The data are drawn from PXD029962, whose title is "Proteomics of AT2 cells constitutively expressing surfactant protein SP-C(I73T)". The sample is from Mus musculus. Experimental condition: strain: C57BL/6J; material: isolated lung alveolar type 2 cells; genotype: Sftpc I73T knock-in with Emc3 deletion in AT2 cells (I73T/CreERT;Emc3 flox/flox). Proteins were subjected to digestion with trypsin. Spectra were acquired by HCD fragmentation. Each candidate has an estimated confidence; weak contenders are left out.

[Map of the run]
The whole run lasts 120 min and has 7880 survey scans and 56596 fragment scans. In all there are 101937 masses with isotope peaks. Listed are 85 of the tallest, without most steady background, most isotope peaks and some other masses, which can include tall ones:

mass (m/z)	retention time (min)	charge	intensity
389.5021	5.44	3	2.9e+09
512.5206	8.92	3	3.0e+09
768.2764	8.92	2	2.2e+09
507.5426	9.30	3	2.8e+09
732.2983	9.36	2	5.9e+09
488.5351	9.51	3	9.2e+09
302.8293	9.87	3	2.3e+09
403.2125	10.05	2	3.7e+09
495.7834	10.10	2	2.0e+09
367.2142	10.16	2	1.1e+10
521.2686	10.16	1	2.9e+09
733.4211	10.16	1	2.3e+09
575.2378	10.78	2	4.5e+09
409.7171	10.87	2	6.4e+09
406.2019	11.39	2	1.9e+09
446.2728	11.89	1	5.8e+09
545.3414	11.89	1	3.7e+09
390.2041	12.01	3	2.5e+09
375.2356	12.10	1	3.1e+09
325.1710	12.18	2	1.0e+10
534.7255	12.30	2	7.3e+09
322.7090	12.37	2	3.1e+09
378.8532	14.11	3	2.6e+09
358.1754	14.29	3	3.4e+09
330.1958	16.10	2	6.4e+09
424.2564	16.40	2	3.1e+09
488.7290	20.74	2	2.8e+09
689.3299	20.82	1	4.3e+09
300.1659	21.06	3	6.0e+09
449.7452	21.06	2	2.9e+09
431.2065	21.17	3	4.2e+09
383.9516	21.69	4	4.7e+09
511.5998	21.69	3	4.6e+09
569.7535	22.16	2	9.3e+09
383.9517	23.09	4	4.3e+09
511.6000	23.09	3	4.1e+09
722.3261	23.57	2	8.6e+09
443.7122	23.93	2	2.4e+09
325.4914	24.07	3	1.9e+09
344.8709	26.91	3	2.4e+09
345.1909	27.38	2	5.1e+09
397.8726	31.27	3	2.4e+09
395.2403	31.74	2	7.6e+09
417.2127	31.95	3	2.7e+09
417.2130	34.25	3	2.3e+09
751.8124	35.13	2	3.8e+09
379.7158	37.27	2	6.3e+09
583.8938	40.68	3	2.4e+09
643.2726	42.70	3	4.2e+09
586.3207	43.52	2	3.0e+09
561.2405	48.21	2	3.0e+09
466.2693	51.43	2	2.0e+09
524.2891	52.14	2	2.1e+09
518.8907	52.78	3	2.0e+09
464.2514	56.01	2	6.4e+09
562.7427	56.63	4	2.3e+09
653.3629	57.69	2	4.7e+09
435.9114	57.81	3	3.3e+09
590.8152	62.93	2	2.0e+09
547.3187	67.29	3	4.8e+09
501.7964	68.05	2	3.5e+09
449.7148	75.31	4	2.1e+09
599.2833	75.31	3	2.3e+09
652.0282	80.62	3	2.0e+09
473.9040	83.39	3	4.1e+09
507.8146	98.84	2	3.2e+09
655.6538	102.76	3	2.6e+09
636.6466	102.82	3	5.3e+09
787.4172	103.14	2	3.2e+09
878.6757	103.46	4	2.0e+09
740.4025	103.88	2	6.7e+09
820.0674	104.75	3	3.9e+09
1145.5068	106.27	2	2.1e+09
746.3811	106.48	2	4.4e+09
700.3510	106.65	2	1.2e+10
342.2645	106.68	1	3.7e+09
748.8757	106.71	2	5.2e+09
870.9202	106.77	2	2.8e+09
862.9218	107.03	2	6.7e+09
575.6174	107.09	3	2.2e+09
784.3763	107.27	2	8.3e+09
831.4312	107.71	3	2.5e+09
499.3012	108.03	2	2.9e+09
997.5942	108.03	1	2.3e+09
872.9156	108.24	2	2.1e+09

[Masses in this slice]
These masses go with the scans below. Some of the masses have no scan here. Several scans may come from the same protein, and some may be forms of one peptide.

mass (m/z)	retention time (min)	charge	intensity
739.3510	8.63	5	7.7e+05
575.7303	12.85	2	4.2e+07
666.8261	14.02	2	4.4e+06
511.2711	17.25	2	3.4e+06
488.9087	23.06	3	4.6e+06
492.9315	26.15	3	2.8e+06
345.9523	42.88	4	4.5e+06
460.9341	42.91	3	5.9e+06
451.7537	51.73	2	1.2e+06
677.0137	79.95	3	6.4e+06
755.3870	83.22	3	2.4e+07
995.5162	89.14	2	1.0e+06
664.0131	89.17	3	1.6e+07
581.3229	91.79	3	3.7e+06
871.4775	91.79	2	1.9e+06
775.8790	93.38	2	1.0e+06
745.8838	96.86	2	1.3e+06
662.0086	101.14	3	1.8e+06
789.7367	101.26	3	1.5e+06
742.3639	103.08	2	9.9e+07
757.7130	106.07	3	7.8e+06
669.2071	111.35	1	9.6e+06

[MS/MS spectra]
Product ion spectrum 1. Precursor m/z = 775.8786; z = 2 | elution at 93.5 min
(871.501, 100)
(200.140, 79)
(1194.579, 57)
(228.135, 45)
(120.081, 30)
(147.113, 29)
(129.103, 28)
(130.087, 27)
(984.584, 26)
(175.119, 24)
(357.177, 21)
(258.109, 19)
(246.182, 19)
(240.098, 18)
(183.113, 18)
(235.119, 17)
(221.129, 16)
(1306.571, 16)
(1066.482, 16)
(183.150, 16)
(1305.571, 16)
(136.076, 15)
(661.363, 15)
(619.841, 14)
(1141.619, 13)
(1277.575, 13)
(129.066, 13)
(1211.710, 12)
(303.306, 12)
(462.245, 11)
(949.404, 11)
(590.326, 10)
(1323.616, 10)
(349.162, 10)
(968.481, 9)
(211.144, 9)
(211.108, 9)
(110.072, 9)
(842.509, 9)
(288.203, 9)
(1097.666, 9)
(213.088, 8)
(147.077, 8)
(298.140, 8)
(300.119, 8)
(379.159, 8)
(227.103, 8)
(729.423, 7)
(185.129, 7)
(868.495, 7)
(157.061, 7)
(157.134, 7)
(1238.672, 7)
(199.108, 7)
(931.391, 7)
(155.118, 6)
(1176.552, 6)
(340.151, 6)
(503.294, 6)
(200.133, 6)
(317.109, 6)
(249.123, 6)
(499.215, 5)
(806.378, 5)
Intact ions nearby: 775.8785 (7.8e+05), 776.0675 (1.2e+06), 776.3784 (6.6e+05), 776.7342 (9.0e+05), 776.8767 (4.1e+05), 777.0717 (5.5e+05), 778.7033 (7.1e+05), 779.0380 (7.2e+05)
Assigned peaks:
y1	147.113
y2	246.182
y9	968.481
y11	1194.579
y12	1323.616
b2	228.135
b3	357.177
b12	1305.571
y1-H2O	129.103
y1-NH3	130.087
b2-NH3	211.108
b3-NH3	340.151
a2	200.140
a12	1277.575
b12 isotope	1306.571
Sequence: NLEPEWAAAATEVK plus a sodium ion in place of a proton (+21.982 Da), site not determined
P(correct): 0.40

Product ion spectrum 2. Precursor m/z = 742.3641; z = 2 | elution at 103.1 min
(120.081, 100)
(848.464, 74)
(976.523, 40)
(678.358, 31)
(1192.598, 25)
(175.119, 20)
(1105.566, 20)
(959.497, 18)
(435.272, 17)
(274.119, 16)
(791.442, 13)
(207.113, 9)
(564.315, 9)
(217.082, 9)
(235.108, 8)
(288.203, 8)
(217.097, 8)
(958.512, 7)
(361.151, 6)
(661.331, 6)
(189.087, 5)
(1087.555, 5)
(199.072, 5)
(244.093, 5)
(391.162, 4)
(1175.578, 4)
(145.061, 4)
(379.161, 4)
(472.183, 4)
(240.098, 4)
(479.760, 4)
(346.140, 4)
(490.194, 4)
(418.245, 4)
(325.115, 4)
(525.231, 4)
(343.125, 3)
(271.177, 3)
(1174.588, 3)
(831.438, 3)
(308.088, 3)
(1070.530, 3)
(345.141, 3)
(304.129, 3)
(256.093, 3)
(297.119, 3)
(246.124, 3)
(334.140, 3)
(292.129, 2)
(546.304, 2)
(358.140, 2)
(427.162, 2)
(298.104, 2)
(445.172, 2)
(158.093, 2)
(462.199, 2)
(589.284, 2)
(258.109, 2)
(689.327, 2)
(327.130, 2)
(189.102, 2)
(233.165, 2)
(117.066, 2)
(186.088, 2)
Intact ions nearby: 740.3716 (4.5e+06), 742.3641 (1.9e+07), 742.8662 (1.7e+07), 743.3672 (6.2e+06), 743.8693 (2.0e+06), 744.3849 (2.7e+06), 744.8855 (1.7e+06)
Assigned peaks:
y1	175.119
y2	288.203
y3	435.272
y4	564.315
y5	678.358
y6	791.442
y7	848.464
y8	976.523
y9	1105.566
y10	1192.598
b2	145.061
b3	292.129
b4	379.161
y1-NH3	158.093
y2-NH3	271.177
y3-NH3	418.245
y4-H2O	546.304
y5-NH3	661.331
y7-NH3	831.438
y8-H2O	958.512
y8-NH3	959.497
y8-H2O++	479.760
y9-H2O	1087.555
y10-H2O	1174.588
y10-NH3	1175.578
b3-H2O	274.119
b4-H2O	361.151
b5-H2O	490.194
a2	117.066
int(QG)	186.088
int(SE-CO)	189.087
int(SE-H2O)	199.072
int(SF-CO)	207.113
int(SE)	217.082
int(SF-H2O)	217.097
int(SF)	235.108
int(EQ-H2O)	240.098
int(NE)	244.093
int(EQ)	258.109
int(SEQ-H2O)	327.130
int(SEQ)	345.141
int(NEF)	391.162
imm. F	120.081
Sequence: GSFSEQGINEFLR
P(correct): 0.99

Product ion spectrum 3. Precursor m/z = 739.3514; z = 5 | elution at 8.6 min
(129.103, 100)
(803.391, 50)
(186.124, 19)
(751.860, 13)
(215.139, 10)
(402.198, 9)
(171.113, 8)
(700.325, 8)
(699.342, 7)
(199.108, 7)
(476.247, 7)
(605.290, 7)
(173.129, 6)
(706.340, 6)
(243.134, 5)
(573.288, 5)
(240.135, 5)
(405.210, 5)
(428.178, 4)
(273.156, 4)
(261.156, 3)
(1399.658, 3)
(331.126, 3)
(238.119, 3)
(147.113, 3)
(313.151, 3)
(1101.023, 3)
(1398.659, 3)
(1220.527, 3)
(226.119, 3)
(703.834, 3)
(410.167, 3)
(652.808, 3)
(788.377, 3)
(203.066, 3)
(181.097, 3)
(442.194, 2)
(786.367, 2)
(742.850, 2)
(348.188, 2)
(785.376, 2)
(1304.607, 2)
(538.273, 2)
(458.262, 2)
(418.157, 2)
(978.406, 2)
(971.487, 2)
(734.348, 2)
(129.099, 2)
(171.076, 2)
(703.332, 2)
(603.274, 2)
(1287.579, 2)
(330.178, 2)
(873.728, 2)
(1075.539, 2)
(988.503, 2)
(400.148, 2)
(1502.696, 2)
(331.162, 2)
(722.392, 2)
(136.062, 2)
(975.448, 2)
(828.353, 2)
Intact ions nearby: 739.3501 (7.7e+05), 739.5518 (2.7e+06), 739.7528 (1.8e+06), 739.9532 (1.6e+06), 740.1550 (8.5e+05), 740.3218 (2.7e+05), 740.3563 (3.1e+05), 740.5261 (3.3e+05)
Assigned peaks:
y1	147.113
y2	261.156
y3	348.188
y4	405.210
y5	476.247
y6	605.290
y7	706.340
y8	803.391
y8++	402.198
y10	988.503
y11	1075.539
y11++	538.273
y14	1304.607
y14++	652.808
y15++	703.332
y16	1502.696
y16++	751.860
y24++	1101.023
y24+++	734.348
b2	243.134
b4	458.262
b5	573.288
b7	788.377
b11	1220.527
y1-H2O	129.103
y3-H2O	330.178
y3-NH3	331.162
y8-H2O	785.376
y8-NH3	786.367
y10-NH3	971.487
y14-NH3	1287.579
y16-H2O++	742.850
a2	215.139
int(PT-CO)	171.113
int(PT-H2O)	181.097
int(GK)	186.124
int(PT)	199.108
int(SD)	203.066
int(SGK)	273.156
int(PTGG)	313.151
int(SDQ)	331.126
int(SDQS)	418.157
int(PTGGD)	428.178
y15++ isotope	703.834
Sequence: LEKSDQSSTEDSGKPTGGNSGKPTGGDSGKPTEAGSNK
P(correct): 0.99

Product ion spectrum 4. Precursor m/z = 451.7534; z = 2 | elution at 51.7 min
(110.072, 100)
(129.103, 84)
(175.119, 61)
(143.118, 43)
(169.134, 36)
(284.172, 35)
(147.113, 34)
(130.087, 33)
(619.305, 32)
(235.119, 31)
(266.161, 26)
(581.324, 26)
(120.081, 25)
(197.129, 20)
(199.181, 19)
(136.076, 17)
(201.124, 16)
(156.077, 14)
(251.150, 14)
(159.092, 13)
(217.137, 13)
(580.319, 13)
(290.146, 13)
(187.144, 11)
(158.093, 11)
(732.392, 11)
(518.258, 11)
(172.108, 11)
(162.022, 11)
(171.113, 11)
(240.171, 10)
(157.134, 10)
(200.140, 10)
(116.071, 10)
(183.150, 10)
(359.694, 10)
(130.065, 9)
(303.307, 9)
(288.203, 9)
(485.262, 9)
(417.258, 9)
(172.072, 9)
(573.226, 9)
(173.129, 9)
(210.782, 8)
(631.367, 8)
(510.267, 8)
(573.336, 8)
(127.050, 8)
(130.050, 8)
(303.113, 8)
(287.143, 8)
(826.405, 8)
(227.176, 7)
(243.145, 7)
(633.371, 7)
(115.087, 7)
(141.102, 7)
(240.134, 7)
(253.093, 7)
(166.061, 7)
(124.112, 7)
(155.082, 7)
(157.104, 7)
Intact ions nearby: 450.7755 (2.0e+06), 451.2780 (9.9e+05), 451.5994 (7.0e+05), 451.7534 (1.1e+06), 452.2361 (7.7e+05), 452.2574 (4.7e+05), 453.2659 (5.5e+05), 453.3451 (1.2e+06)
Assigned peaks:
y1	175.119
y2	290.146
y4	518.258
y5	619.305
y6	732.392
b2	171.113
y1-NH3	158.093
a2	143.118
Sequence: GLLTVEDR
P(correct): 0.99

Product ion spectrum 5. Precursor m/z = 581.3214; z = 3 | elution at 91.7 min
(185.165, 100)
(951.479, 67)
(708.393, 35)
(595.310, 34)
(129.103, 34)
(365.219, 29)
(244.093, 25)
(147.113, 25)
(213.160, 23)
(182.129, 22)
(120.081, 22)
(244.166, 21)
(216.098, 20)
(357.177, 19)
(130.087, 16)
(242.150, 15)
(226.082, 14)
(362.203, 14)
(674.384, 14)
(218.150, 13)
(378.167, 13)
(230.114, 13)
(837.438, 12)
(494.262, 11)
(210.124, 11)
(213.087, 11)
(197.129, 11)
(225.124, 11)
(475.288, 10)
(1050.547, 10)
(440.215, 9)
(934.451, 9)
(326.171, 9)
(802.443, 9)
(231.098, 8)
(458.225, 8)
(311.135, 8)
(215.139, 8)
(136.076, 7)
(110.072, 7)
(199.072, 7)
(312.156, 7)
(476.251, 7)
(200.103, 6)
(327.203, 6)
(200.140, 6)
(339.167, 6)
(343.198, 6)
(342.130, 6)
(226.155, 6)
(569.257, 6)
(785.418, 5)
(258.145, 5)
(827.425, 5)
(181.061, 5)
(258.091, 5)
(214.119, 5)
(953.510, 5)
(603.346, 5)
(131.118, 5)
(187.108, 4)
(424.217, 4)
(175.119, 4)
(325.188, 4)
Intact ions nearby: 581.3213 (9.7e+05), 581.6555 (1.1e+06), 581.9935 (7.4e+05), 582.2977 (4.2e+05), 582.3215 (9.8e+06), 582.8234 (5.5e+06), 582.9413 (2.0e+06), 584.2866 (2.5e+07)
Assigned peaks:
y1	147.113
y3	362.203
y4	475.288
y5	603.346
y6	674.384
y7	802.443
b2	242.150
b3	343.198
b7	827.425
y1-H2O	129.103
y1-NH3	130.087
y2-NH3	258.145
y7-NH3	785.418
b2-NH3	225.124
b3-H2O	325.188
b3-NH3	326.171
Sequence: LQTQLNELQAQLSQK
P(correct): 0.99

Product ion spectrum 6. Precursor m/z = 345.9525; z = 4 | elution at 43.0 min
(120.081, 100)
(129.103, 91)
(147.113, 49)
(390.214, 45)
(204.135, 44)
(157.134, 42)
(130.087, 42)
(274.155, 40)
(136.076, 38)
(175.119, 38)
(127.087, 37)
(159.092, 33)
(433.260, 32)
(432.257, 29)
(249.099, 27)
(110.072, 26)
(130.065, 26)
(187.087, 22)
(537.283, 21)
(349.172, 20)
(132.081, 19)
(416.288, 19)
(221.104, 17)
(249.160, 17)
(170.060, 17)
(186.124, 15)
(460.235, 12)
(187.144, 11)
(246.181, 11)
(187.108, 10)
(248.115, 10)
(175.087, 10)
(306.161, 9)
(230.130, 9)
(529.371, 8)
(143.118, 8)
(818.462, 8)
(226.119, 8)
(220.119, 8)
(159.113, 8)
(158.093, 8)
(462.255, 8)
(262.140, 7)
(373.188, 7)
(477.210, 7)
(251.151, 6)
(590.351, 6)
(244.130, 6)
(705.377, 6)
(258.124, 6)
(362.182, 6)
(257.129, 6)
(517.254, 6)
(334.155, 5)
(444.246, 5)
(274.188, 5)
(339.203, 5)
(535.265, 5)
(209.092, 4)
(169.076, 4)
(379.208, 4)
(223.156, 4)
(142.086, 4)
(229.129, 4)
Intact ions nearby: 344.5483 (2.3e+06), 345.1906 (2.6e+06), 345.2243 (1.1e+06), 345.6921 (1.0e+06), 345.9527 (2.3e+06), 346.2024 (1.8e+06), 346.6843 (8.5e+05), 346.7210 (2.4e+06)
Assigned peaks:
y1	147.113
y2	262.140
y3	349.172
y3++	175.087
y4	462.255
y5	590.351
y6	705.377
y7	818.462
y1-H2O	129.103
y1-NH3	130.087
y2-H2O	244.130
y4-H2O	444.246
a2	157.134
int(IQH)	379.208
imm. H	110.072
Sequence: IAIQHLDKISDK
P(correct): 0.99

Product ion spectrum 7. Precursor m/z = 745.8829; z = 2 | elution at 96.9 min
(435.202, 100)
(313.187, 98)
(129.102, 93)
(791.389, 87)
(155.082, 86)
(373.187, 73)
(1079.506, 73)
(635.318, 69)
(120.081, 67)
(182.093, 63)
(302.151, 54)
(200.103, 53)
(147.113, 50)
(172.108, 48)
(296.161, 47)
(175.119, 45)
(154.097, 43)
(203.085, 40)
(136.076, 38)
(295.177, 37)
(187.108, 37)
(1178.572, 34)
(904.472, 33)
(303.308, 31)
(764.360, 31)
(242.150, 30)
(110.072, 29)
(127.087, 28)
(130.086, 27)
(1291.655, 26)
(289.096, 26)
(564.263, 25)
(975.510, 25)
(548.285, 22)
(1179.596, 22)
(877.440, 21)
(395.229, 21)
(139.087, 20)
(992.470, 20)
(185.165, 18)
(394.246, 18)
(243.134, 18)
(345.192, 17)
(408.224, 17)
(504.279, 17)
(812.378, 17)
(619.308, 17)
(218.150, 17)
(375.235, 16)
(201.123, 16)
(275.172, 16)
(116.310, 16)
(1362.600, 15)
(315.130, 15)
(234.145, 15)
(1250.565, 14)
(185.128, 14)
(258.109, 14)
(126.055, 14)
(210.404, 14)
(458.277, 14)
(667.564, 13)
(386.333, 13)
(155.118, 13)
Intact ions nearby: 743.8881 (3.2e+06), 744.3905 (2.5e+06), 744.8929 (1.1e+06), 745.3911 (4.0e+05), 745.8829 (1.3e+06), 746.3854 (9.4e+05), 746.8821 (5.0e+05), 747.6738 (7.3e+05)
Assigned peaks:
y1	147.113
y2	218.150
y3	275.172
y4	435.202
y5	548.285
y6	635.318
y7	764.360
y8	877.440
y9	992.470
y10	1079.506
y11	1178.572
y12	1291.655
b2	200.103
b3	313.187
y1-H2O	129.102
y1-NH3	130.086
y2-NH3	201.123
b2-H2O	182.093
b3-H2O	295.177
b3-NH3	296.161
b4-H2O	394.246
b4-NH3	395.229
a2	172.108
int(AL)	185.128
int(VS)	187.108
int(LE)	243.134
int(C(cam)GA)	289.096
Sequence: QALVSDLESIC(cam)GAK
P(correct): 0.99

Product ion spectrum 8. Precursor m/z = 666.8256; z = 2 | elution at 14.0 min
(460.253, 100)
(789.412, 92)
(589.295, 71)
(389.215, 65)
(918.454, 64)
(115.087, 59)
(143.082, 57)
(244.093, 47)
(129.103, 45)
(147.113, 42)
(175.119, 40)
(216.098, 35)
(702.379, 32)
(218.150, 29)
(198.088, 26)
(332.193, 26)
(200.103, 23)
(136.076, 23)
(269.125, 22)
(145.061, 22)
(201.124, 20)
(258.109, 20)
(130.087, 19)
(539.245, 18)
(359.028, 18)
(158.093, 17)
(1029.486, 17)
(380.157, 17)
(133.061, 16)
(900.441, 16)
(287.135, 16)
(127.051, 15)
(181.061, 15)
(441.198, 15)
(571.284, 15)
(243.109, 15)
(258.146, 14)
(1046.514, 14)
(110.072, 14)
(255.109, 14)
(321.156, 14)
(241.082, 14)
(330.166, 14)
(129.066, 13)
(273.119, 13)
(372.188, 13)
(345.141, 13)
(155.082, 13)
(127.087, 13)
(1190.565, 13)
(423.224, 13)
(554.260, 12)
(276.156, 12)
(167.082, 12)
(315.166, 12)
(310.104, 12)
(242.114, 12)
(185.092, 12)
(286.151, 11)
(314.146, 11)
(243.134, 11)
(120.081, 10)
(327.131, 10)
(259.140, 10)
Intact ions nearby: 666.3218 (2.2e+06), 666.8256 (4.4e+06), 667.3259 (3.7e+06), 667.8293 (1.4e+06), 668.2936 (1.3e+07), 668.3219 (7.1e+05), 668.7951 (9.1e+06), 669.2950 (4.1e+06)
Assigned peaks:
y1	147.113
y2	218.150
y3	332.193
y4	389.215
y5	460.253
y6	589.295
y7	702.379
y8	789.412
y9	918.454
y10	1046.514
y12	1190.565
b2	143.082
b3	200.103
b4	287.135
y1-H2O	129.103
y1-NH3	130.087
y2-NH3	201.124
y3-NH3	315.166
y4-NH3	372.188
y6-H2O	571.284
y9-H2O	900.441
y10-NH3	1029.486
b4-H2O	269.125
a2	115.087
a4	259.140
int(GS-H2O)	127.051
int(AG)	129.066
int(GS)	145.061
int(SQ-H2O)	198.088
int(SQ)	216.098
int(AGN)	243.109
int(LE)	243.134
int(GSQ-H2O)	255.109
int(QE)	258.109
int(GSQ)	273.119
int(AGNA)	314.146
int(SQE-H2O)	327.131
int(ESL)	330.166
int(SQE)	345.141
Sequence: AAGSQESLEAGNAK
P(correct): 0.99

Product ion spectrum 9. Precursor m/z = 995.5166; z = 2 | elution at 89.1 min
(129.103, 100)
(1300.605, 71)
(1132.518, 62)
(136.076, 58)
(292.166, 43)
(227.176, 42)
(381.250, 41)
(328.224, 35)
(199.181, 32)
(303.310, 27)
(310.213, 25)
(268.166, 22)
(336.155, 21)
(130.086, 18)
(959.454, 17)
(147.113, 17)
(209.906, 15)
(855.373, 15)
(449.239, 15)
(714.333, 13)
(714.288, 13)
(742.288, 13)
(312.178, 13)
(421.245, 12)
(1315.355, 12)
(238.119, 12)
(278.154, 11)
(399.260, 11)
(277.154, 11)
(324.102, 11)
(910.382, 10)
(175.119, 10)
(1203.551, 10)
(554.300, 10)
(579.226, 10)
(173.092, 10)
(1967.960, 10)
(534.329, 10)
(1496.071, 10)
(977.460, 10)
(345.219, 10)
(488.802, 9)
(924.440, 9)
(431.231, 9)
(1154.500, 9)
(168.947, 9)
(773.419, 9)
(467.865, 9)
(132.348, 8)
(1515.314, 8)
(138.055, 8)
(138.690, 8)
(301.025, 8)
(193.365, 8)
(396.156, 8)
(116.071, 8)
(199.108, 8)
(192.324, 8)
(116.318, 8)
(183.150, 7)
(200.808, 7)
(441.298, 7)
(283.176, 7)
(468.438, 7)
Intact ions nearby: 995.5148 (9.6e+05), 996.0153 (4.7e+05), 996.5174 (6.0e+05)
Assigned peaks:
y1	147.113
y2	278.154
y4	554.300
y5	714.333
y9	1132.518
y10	1203.551
y11	1300.605
b2	227.176
b3	328.224
b4	399.260
y1-H2O	129.103
y1-NH3	130.086
b3-H2O	310.213
b4-H2O	381.250
b8-NH3++	421.245
a2	199.181
int(TA)	173.092
int(YI)	277.154
int(YK)	292.166
int(YC(cam))	324.102
int(TAY)	336.155
int(LTAY)	449.239
int(PGTYC(cam))	579.226
int(PGTYC(cam)Y)	742.288
imm. Y	136.076
Sequence: LLTAYKPAPGTYC(cam)YIMK
P(correct): 0.99

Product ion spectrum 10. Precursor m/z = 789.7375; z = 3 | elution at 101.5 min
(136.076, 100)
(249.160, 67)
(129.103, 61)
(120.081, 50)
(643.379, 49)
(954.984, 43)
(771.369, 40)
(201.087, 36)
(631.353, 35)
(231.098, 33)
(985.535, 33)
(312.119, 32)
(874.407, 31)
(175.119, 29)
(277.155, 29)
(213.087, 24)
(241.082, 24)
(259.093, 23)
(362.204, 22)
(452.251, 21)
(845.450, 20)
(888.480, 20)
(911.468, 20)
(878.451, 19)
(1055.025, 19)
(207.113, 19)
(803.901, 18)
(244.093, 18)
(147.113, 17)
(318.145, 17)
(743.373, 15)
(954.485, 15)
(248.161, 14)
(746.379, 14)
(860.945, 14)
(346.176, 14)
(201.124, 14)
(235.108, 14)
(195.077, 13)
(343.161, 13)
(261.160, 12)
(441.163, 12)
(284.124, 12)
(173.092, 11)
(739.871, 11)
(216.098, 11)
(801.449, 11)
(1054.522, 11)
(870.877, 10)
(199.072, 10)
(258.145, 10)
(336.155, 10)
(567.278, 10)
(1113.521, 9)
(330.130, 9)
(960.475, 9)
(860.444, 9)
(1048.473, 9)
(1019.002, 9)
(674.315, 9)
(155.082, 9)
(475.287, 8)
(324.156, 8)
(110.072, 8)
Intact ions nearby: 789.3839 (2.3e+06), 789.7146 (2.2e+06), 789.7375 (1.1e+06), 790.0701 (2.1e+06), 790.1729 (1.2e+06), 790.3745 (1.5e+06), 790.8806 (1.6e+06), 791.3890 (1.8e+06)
Assigned peaks:
y1	147.113
y2	248.161
y3	362.204
y4	475.287
y6	643.379
y8	801.449
y9	888.480
y10	985.535
y17++	878.451
b2	277.155
y1-H2O	129.103
y3-NH3++	173.092
b3-H2O	346.176
a2	249.160
int(SFT-H2O)	318.145
int(PPE)	324.156
int(SFT)	336.155
int(PSGT)	343.161
int(PPEK)	452.251
int(PPEKD)	567.278
int(PEKDGF)	674.315
imm. F	120.081
imm. Y	136.076
Sequence: YLSFTPPEKDGFPSGTPALNTK
P(correct): 0.90

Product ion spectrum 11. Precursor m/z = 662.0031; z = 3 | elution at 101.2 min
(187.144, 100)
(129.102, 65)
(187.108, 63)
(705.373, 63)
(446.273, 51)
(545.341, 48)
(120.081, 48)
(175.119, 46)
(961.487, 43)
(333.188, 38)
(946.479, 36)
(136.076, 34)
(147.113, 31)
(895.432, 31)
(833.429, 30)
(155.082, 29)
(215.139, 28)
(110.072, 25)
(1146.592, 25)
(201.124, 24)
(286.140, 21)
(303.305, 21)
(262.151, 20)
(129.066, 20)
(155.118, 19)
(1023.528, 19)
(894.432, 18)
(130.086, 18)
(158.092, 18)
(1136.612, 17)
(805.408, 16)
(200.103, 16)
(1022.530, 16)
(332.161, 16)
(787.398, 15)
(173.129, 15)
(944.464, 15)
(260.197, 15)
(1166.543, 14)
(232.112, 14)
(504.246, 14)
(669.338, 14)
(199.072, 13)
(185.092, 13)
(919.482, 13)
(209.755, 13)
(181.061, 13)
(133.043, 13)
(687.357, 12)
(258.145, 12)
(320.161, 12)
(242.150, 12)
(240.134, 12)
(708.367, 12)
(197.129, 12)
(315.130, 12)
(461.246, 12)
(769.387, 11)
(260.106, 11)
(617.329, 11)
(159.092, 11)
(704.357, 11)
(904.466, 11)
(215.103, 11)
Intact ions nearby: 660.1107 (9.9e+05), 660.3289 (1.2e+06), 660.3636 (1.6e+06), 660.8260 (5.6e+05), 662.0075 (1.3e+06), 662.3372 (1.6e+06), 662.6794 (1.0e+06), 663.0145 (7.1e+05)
Assigned peaks:
y1	175.119
y2	262.151
y3	333.188
y4	446.273
y5	545.341
y6	705.373
y7	833.429
y8	904.466
y9	961.487
b1	129.066
b2	260.106
b9	1023.528
y1-NH3	158.092
y6-H2O	687.357
y9-NH3	944.464
a2	232.112
int(LGA)	242.150
imm. F	120.081
imm. C(cam)	133.043
Sequence: (cam)-AMTTFLSTLGAQC(cam)VIASR
P(correct): 0.75
Next best: AM(cam)TTFLSTLGAQC(cam)VIASR, probability 0.05

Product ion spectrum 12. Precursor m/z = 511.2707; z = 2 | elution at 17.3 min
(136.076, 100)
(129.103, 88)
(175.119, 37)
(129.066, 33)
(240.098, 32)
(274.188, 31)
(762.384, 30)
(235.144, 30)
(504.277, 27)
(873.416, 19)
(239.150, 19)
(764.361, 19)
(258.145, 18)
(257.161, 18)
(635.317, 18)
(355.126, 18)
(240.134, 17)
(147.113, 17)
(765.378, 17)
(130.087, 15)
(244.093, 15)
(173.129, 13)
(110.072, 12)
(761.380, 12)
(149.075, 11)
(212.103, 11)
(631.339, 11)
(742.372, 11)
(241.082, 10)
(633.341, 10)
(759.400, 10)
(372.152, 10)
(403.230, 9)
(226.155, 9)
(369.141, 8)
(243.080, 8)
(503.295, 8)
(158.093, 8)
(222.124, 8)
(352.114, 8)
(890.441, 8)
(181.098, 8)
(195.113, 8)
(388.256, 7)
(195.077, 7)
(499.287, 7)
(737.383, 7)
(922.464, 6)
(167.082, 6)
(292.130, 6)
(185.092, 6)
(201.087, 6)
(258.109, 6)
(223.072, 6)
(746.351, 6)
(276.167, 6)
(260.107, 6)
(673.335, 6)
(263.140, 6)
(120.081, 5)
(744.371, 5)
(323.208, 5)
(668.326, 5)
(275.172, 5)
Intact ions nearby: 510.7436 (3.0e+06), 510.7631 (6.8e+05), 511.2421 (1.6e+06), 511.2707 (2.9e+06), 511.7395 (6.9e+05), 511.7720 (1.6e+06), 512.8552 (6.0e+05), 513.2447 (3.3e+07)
Assigned peaks:
y1	147.113
y2	275.172
y3	388.256
y5	631.339
y6	759.400
y7	922.464
b2	263.140
y1-H2O	129.103
y1-NH3	130.087
y2-H2O	257.161
y2-NH3	258.145
y4-NH3	499.287
y6-NH3	742.372
a2	235.144
int(QDQ)	372.152
imm. Y	136.076
Sequence: VYQDQLQK
P(correct): 0.99

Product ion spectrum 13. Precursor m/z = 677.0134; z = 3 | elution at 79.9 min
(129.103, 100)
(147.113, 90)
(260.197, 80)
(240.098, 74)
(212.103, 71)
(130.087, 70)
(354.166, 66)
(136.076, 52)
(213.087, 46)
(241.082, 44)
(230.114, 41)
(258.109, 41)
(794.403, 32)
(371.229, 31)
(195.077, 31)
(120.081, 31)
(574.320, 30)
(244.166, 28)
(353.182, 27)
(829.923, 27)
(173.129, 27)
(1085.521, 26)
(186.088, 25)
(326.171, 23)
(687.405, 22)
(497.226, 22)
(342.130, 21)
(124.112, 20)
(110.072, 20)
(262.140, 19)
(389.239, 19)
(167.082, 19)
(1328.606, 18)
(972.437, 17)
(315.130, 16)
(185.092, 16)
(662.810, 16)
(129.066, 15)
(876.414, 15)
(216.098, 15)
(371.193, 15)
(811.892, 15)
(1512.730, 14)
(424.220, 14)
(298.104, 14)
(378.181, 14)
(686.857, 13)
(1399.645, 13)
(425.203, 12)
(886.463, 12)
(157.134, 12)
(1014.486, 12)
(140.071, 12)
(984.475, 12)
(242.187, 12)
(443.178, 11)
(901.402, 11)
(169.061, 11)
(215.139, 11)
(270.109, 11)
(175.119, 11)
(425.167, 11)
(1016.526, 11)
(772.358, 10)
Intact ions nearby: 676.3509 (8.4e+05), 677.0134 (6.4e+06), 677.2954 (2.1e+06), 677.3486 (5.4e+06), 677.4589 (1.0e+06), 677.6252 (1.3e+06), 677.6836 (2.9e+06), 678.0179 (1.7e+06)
Assigned peaks:
y1	147.113
y2	260.197
y3	389.239
y5	574.320
y6	687.405
y9	1016.526
y12++	686.857
y14++	794.403
y15++	829.923
y16++	886.463
b2	258.109
b3	371.193
b14	1512.730
y1-H2O	129.103
y1-NH3	130.087
y2-H2O	242.187
y3-H2O	371.229
b2-H2O	240.098
b2-NH3	241.082
b3-H2O	353.182
b3-NH3	354.166
b4-H2O	424.220
b4-NH3	425.203
b12-H2O++	662.810
b15-H2O++	811.892
b16-H2O++	876.414
a2	230.114
int(GQ)	186.088
int(SQ)	216.098
int(GQE)	315.130
Sequence: QELASQAERAEELGQELK
P(correct): 0.99

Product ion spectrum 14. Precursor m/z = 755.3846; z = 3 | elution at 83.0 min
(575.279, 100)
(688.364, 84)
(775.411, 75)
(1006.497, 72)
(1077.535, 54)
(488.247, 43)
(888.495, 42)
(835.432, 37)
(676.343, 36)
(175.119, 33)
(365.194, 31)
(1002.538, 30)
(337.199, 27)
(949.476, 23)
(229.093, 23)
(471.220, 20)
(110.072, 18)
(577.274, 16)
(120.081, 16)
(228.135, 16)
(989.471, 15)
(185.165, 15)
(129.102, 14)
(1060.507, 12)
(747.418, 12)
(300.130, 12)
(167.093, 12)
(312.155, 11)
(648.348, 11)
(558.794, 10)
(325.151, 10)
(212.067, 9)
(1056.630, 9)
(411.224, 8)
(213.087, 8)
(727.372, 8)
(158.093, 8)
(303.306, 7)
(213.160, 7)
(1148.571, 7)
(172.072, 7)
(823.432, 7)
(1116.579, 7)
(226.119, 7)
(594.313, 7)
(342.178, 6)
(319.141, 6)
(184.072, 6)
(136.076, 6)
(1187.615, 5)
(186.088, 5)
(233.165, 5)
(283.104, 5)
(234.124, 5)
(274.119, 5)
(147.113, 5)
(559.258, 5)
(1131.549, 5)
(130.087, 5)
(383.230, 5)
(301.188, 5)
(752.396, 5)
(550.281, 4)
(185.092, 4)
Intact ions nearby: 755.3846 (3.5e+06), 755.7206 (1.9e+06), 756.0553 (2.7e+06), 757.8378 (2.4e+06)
Assigned peaks:
y1	175.119
y4	488.247
y5	575.279
y6	688.364
y7	835.432
y8	949.476
y9	1006.497
y10	1077.535
y11	1148.571
b3	228.135
b4	365.194
b6	577.274
b7	676.343
b8	775.411
b9	888.495
b10	1002.538
b11	1116.579
b11++	558.794
b12	1187.615
b12++	594.313
y1-NH3	158.093
y4-NH3	471.220
y9-NH3	989.471
y10-NH3	1060.507
y11-NH3	1131.549
b6-H2O	559.258
b11-NH3++	550.281
a4	337.199
a7	648.348
a8	747.418
int(GN)	172.072
int(SP)	185.092
int(VI-CO)	185.165
int(NA)	186.088
int(PD)	213.087
int(VI)	213.160
int(NN)	229.093
int(NNA)	300.130
int(PDV)	312.155
int(GNF)	319.141
int(INN)	342.178
int(PDVV)	411.224
imm. H	110.072
imm. F	120.081
Sequence: VAGHPDVVINNAAGNFISPSER
P(correct): 0.99

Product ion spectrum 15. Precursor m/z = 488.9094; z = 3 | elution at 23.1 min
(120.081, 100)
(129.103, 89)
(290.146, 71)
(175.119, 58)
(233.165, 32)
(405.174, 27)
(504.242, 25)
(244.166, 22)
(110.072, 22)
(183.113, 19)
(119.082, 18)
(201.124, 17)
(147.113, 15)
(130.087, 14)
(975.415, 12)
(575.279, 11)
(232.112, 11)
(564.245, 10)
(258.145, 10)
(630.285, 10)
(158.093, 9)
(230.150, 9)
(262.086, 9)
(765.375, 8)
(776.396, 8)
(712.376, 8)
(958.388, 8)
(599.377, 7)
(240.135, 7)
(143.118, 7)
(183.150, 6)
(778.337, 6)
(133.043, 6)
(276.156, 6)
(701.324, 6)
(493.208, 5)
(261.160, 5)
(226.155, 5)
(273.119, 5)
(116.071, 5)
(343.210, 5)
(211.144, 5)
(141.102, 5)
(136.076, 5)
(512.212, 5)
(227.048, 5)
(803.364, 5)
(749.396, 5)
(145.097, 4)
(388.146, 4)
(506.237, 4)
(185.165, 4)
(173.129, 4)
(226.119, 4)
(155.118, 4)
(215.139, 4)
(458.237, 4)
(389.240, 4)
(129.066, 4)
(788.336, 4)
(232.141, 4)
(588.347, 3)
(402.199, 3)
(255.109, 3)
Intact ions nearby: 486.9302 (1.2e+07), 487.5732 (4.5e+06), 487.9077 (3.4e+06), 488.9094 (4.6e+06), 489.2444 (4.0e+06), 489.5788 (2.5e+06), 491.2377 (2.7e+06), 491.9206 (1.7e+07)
Assigned peaks:
y1	175.119
y2	290.146
y3	405.174
y4	504.242
y5	575.279
y7	803.364
y9	975.415
b2	261.160
b7	776.396
y1-NH3	158.093
y2-NH3	273.119
y3-NH3	388.146
y9-NH3	958.388
a2	233.165
int(LT)	215.139
int(TK)	230.150
int(TKGD)	402.199
imm. F	120.081
Sequence: FLTKGDNNAVDDR
P(correct): 0.99

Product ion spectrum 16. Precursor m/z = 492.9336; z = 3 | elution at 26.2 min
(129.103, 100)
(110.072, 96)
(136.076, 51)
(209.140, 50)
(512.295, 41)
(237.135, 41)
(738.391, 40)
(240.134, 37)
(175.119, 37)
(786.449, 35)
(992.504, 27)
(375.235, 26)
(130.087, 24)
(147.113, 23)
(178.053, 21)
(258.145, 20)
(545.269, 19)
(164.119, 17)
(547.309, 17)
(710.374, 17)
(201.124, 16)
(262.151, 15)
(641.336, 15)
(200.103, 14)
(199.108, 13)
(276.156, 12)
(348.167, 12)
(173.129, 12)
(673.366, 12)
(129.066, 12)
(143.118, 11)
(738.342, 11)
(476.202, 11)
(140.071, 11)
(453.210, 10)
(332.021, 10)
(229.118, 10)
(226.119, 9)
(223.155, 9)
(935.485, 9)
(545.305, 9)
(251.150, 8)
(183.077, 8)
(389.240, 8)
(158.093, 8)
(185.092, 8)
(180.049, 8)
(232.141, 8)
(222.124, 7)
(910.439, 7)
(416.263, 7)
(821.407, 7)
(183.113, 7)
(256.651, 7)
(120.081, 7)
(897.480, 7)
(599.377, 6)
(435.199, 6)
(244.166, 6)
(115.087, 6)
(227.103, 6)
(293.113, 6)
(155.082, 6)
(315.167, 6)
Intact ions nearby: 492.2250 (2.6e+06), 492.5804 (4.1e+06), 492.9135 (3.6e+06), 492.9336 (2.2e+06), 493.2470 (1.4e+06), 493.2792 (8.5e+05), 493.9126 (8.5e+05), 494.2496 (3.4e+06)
Assigned peaks:
y1	147.113
y2	276.156
y3	389.240
y5	547.309
y6	710.374
y8	935.485
y9	992.504
b2	129.066
y1-H2O	129.103
y1-NH3	130.087
y2-H2O	258.145
y4-NH3++	237.135
y7-NH3	821.407
int(EKG)	315.167
imm. Y	136.076
Sequence: GAVEKGPQYGTLEK
P(correct): 0.90
Probable second peptide in the scan: HVESIGDPEHISR (3+, m/z 492.58): y1 175.119, y2 262.151, y3 375.235, b4 453.210, y4 512.295, y5 641.336, b7 738.342, y6 738.391, y8 910.439

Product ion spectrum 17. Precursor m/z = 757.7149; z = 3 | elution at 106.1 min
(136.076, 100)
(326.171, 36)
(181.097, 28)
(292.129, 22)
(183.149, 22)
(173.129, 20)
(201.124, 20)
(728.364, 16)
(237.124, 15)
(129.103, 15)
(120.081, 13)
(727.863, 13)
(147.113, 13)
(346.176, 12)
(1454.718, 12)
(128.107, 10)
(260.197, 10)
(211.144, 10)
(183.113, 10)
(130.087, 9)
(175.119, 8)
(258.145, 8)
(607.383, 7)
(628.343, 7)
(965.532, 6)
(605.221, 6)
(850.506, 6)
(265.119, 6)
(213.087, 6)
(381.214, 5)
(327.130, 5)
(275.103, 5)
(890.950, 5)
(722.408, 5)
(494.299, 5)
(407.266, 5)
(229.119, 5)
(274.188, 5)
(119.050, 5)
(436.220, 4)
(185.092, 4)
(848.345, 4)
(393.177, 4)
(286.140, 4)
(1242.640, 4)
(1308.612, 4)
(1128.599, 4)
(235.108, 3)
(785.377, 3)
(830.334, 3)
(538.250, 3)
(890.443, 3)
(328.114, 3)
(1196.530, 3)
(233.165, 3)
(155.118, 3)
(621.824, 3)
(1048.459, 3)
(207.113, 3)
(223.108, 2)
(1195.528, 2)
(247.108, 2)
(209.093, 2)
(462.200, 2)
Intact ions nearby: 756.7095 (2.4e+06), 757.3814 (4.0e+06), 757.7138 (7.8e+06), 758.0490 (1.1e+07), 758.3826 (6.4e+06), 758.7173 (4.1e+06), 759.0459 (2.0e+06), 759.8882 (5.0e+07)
Assigned peaks:
y1	147.113
y2	260.197
y3	407.266
y4	494.299
y5	607.383
y6	722.408
y7	850.506
y8	965.532
y9	1128.599
y10	1242.640
y10++	621.824
y12	1454.718
y12++	727.863
y13++	785.377
y15++	890.443
b2	201.124
y1-H2O	129.103
y1-NH3	130.087
b2-H2O	183.113
b3-H2O	346.176
a2	173.129
int(PL-CO)	183.149
int(DP-CO)	185.092
int(SF-CO)	207.113
int(PL)	211.144
int(DP)	213.087
int(LD)	229.119
int(SF)	235.108
int(TY-CO)	237.124
int(TY-H2O)	247.108
int(TY)	265.119
int(YQ)	292.129
int(PLD)	326.171
int(PDN)	327.130
int(DPD)	328.114
int(TYQ)	393.177
int(PLDPD)	538.250
int(PDNYD)	605.221
imm. F	120.081
imm. Y	136.076
y12++ isotope	728.364
y15++ isotope	890.950
Sequence: VTYQPLDPDNYDKDLSFIK
P(correct): 0.99

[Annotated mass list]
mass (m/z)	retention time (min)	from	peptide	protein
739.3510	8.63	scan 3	LEKSDQSSTEDSGKPTGGNSGKPTGGDSGKPTEAGSNK	Tgoln1
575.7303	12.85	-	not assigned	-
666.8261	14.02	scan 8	AAGSQESLEAGNAK	Pds5a
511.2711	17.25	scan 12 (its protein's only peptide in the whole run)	VYQDQLQK	Tor1b (rests on one peptide)
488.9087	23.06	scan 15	FLTKGDNNAVDDR	Sec11a
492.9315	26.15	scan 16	GAVEKGPQYGTLEK	Pacsin3
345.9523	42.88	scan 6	IAIQHLDKISDK	Cct5
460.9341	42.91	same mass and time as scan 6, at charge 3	IAIQHLDKISDK	Cct5
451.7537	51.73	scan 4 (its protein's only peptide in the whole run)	GLLTVEDR	Ifih1 (rests on one peptide)
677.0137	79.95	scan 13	QELASQAERAEELGQELK	Numa1
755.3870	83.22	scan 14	VAGHPDVVINNAAGNFISPSER	Decr1
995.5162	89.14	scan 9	LLTAYKPAPGTYC(cam)YIMK	Sftpc
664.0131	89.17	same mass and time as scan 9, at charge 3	LLTAYKPAPGTYC(cam)YIMK	Sftpc
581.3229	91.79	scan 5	LQTQLNELQAQLSQK	Numa1
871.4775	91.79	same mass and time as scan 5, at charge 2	LQTQLNELQAQLSQK	Numa1
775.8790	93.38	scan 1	NLEPEWAAAATEVK + a sodium ion in place of a proton (+21.982 Da) (site open) (only a guess)	Pdia6, if the peptide is right
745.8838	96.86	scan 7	QALVSDLESIC(cam)GAK	Trim3
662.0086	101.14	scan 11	(cam)-AMTTFLSTLGAQC(cam)VIASR (site uncertain)	Decr1
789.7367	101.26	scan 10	YLSFTPPEKDGFPSGTPALNTK	Pak2
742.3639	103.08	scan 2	GSFSEQGINEFLR	Pdia6
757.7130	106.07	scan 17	VTYQPLDPDNYDKDLSFIK	Pfkfb2
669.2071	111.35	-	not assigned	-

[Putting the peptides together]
- Scans 5 and 13: 2 peptides of Nuclear mitotic apparatus protein 1 (Numa1, E9Q7G0). These scans cover residues 1309-1326 and 1571-1585 of its 2094 residues.
- Scans 11 and 14: 2 peptides of 2,4-dienoyl-CoA reductase [(3E)-enoyl-CoA-producing], mitochondrial (Decr1, Q9CQ62). These scans cover residues 74-91 and 134-155 of its 335 residues.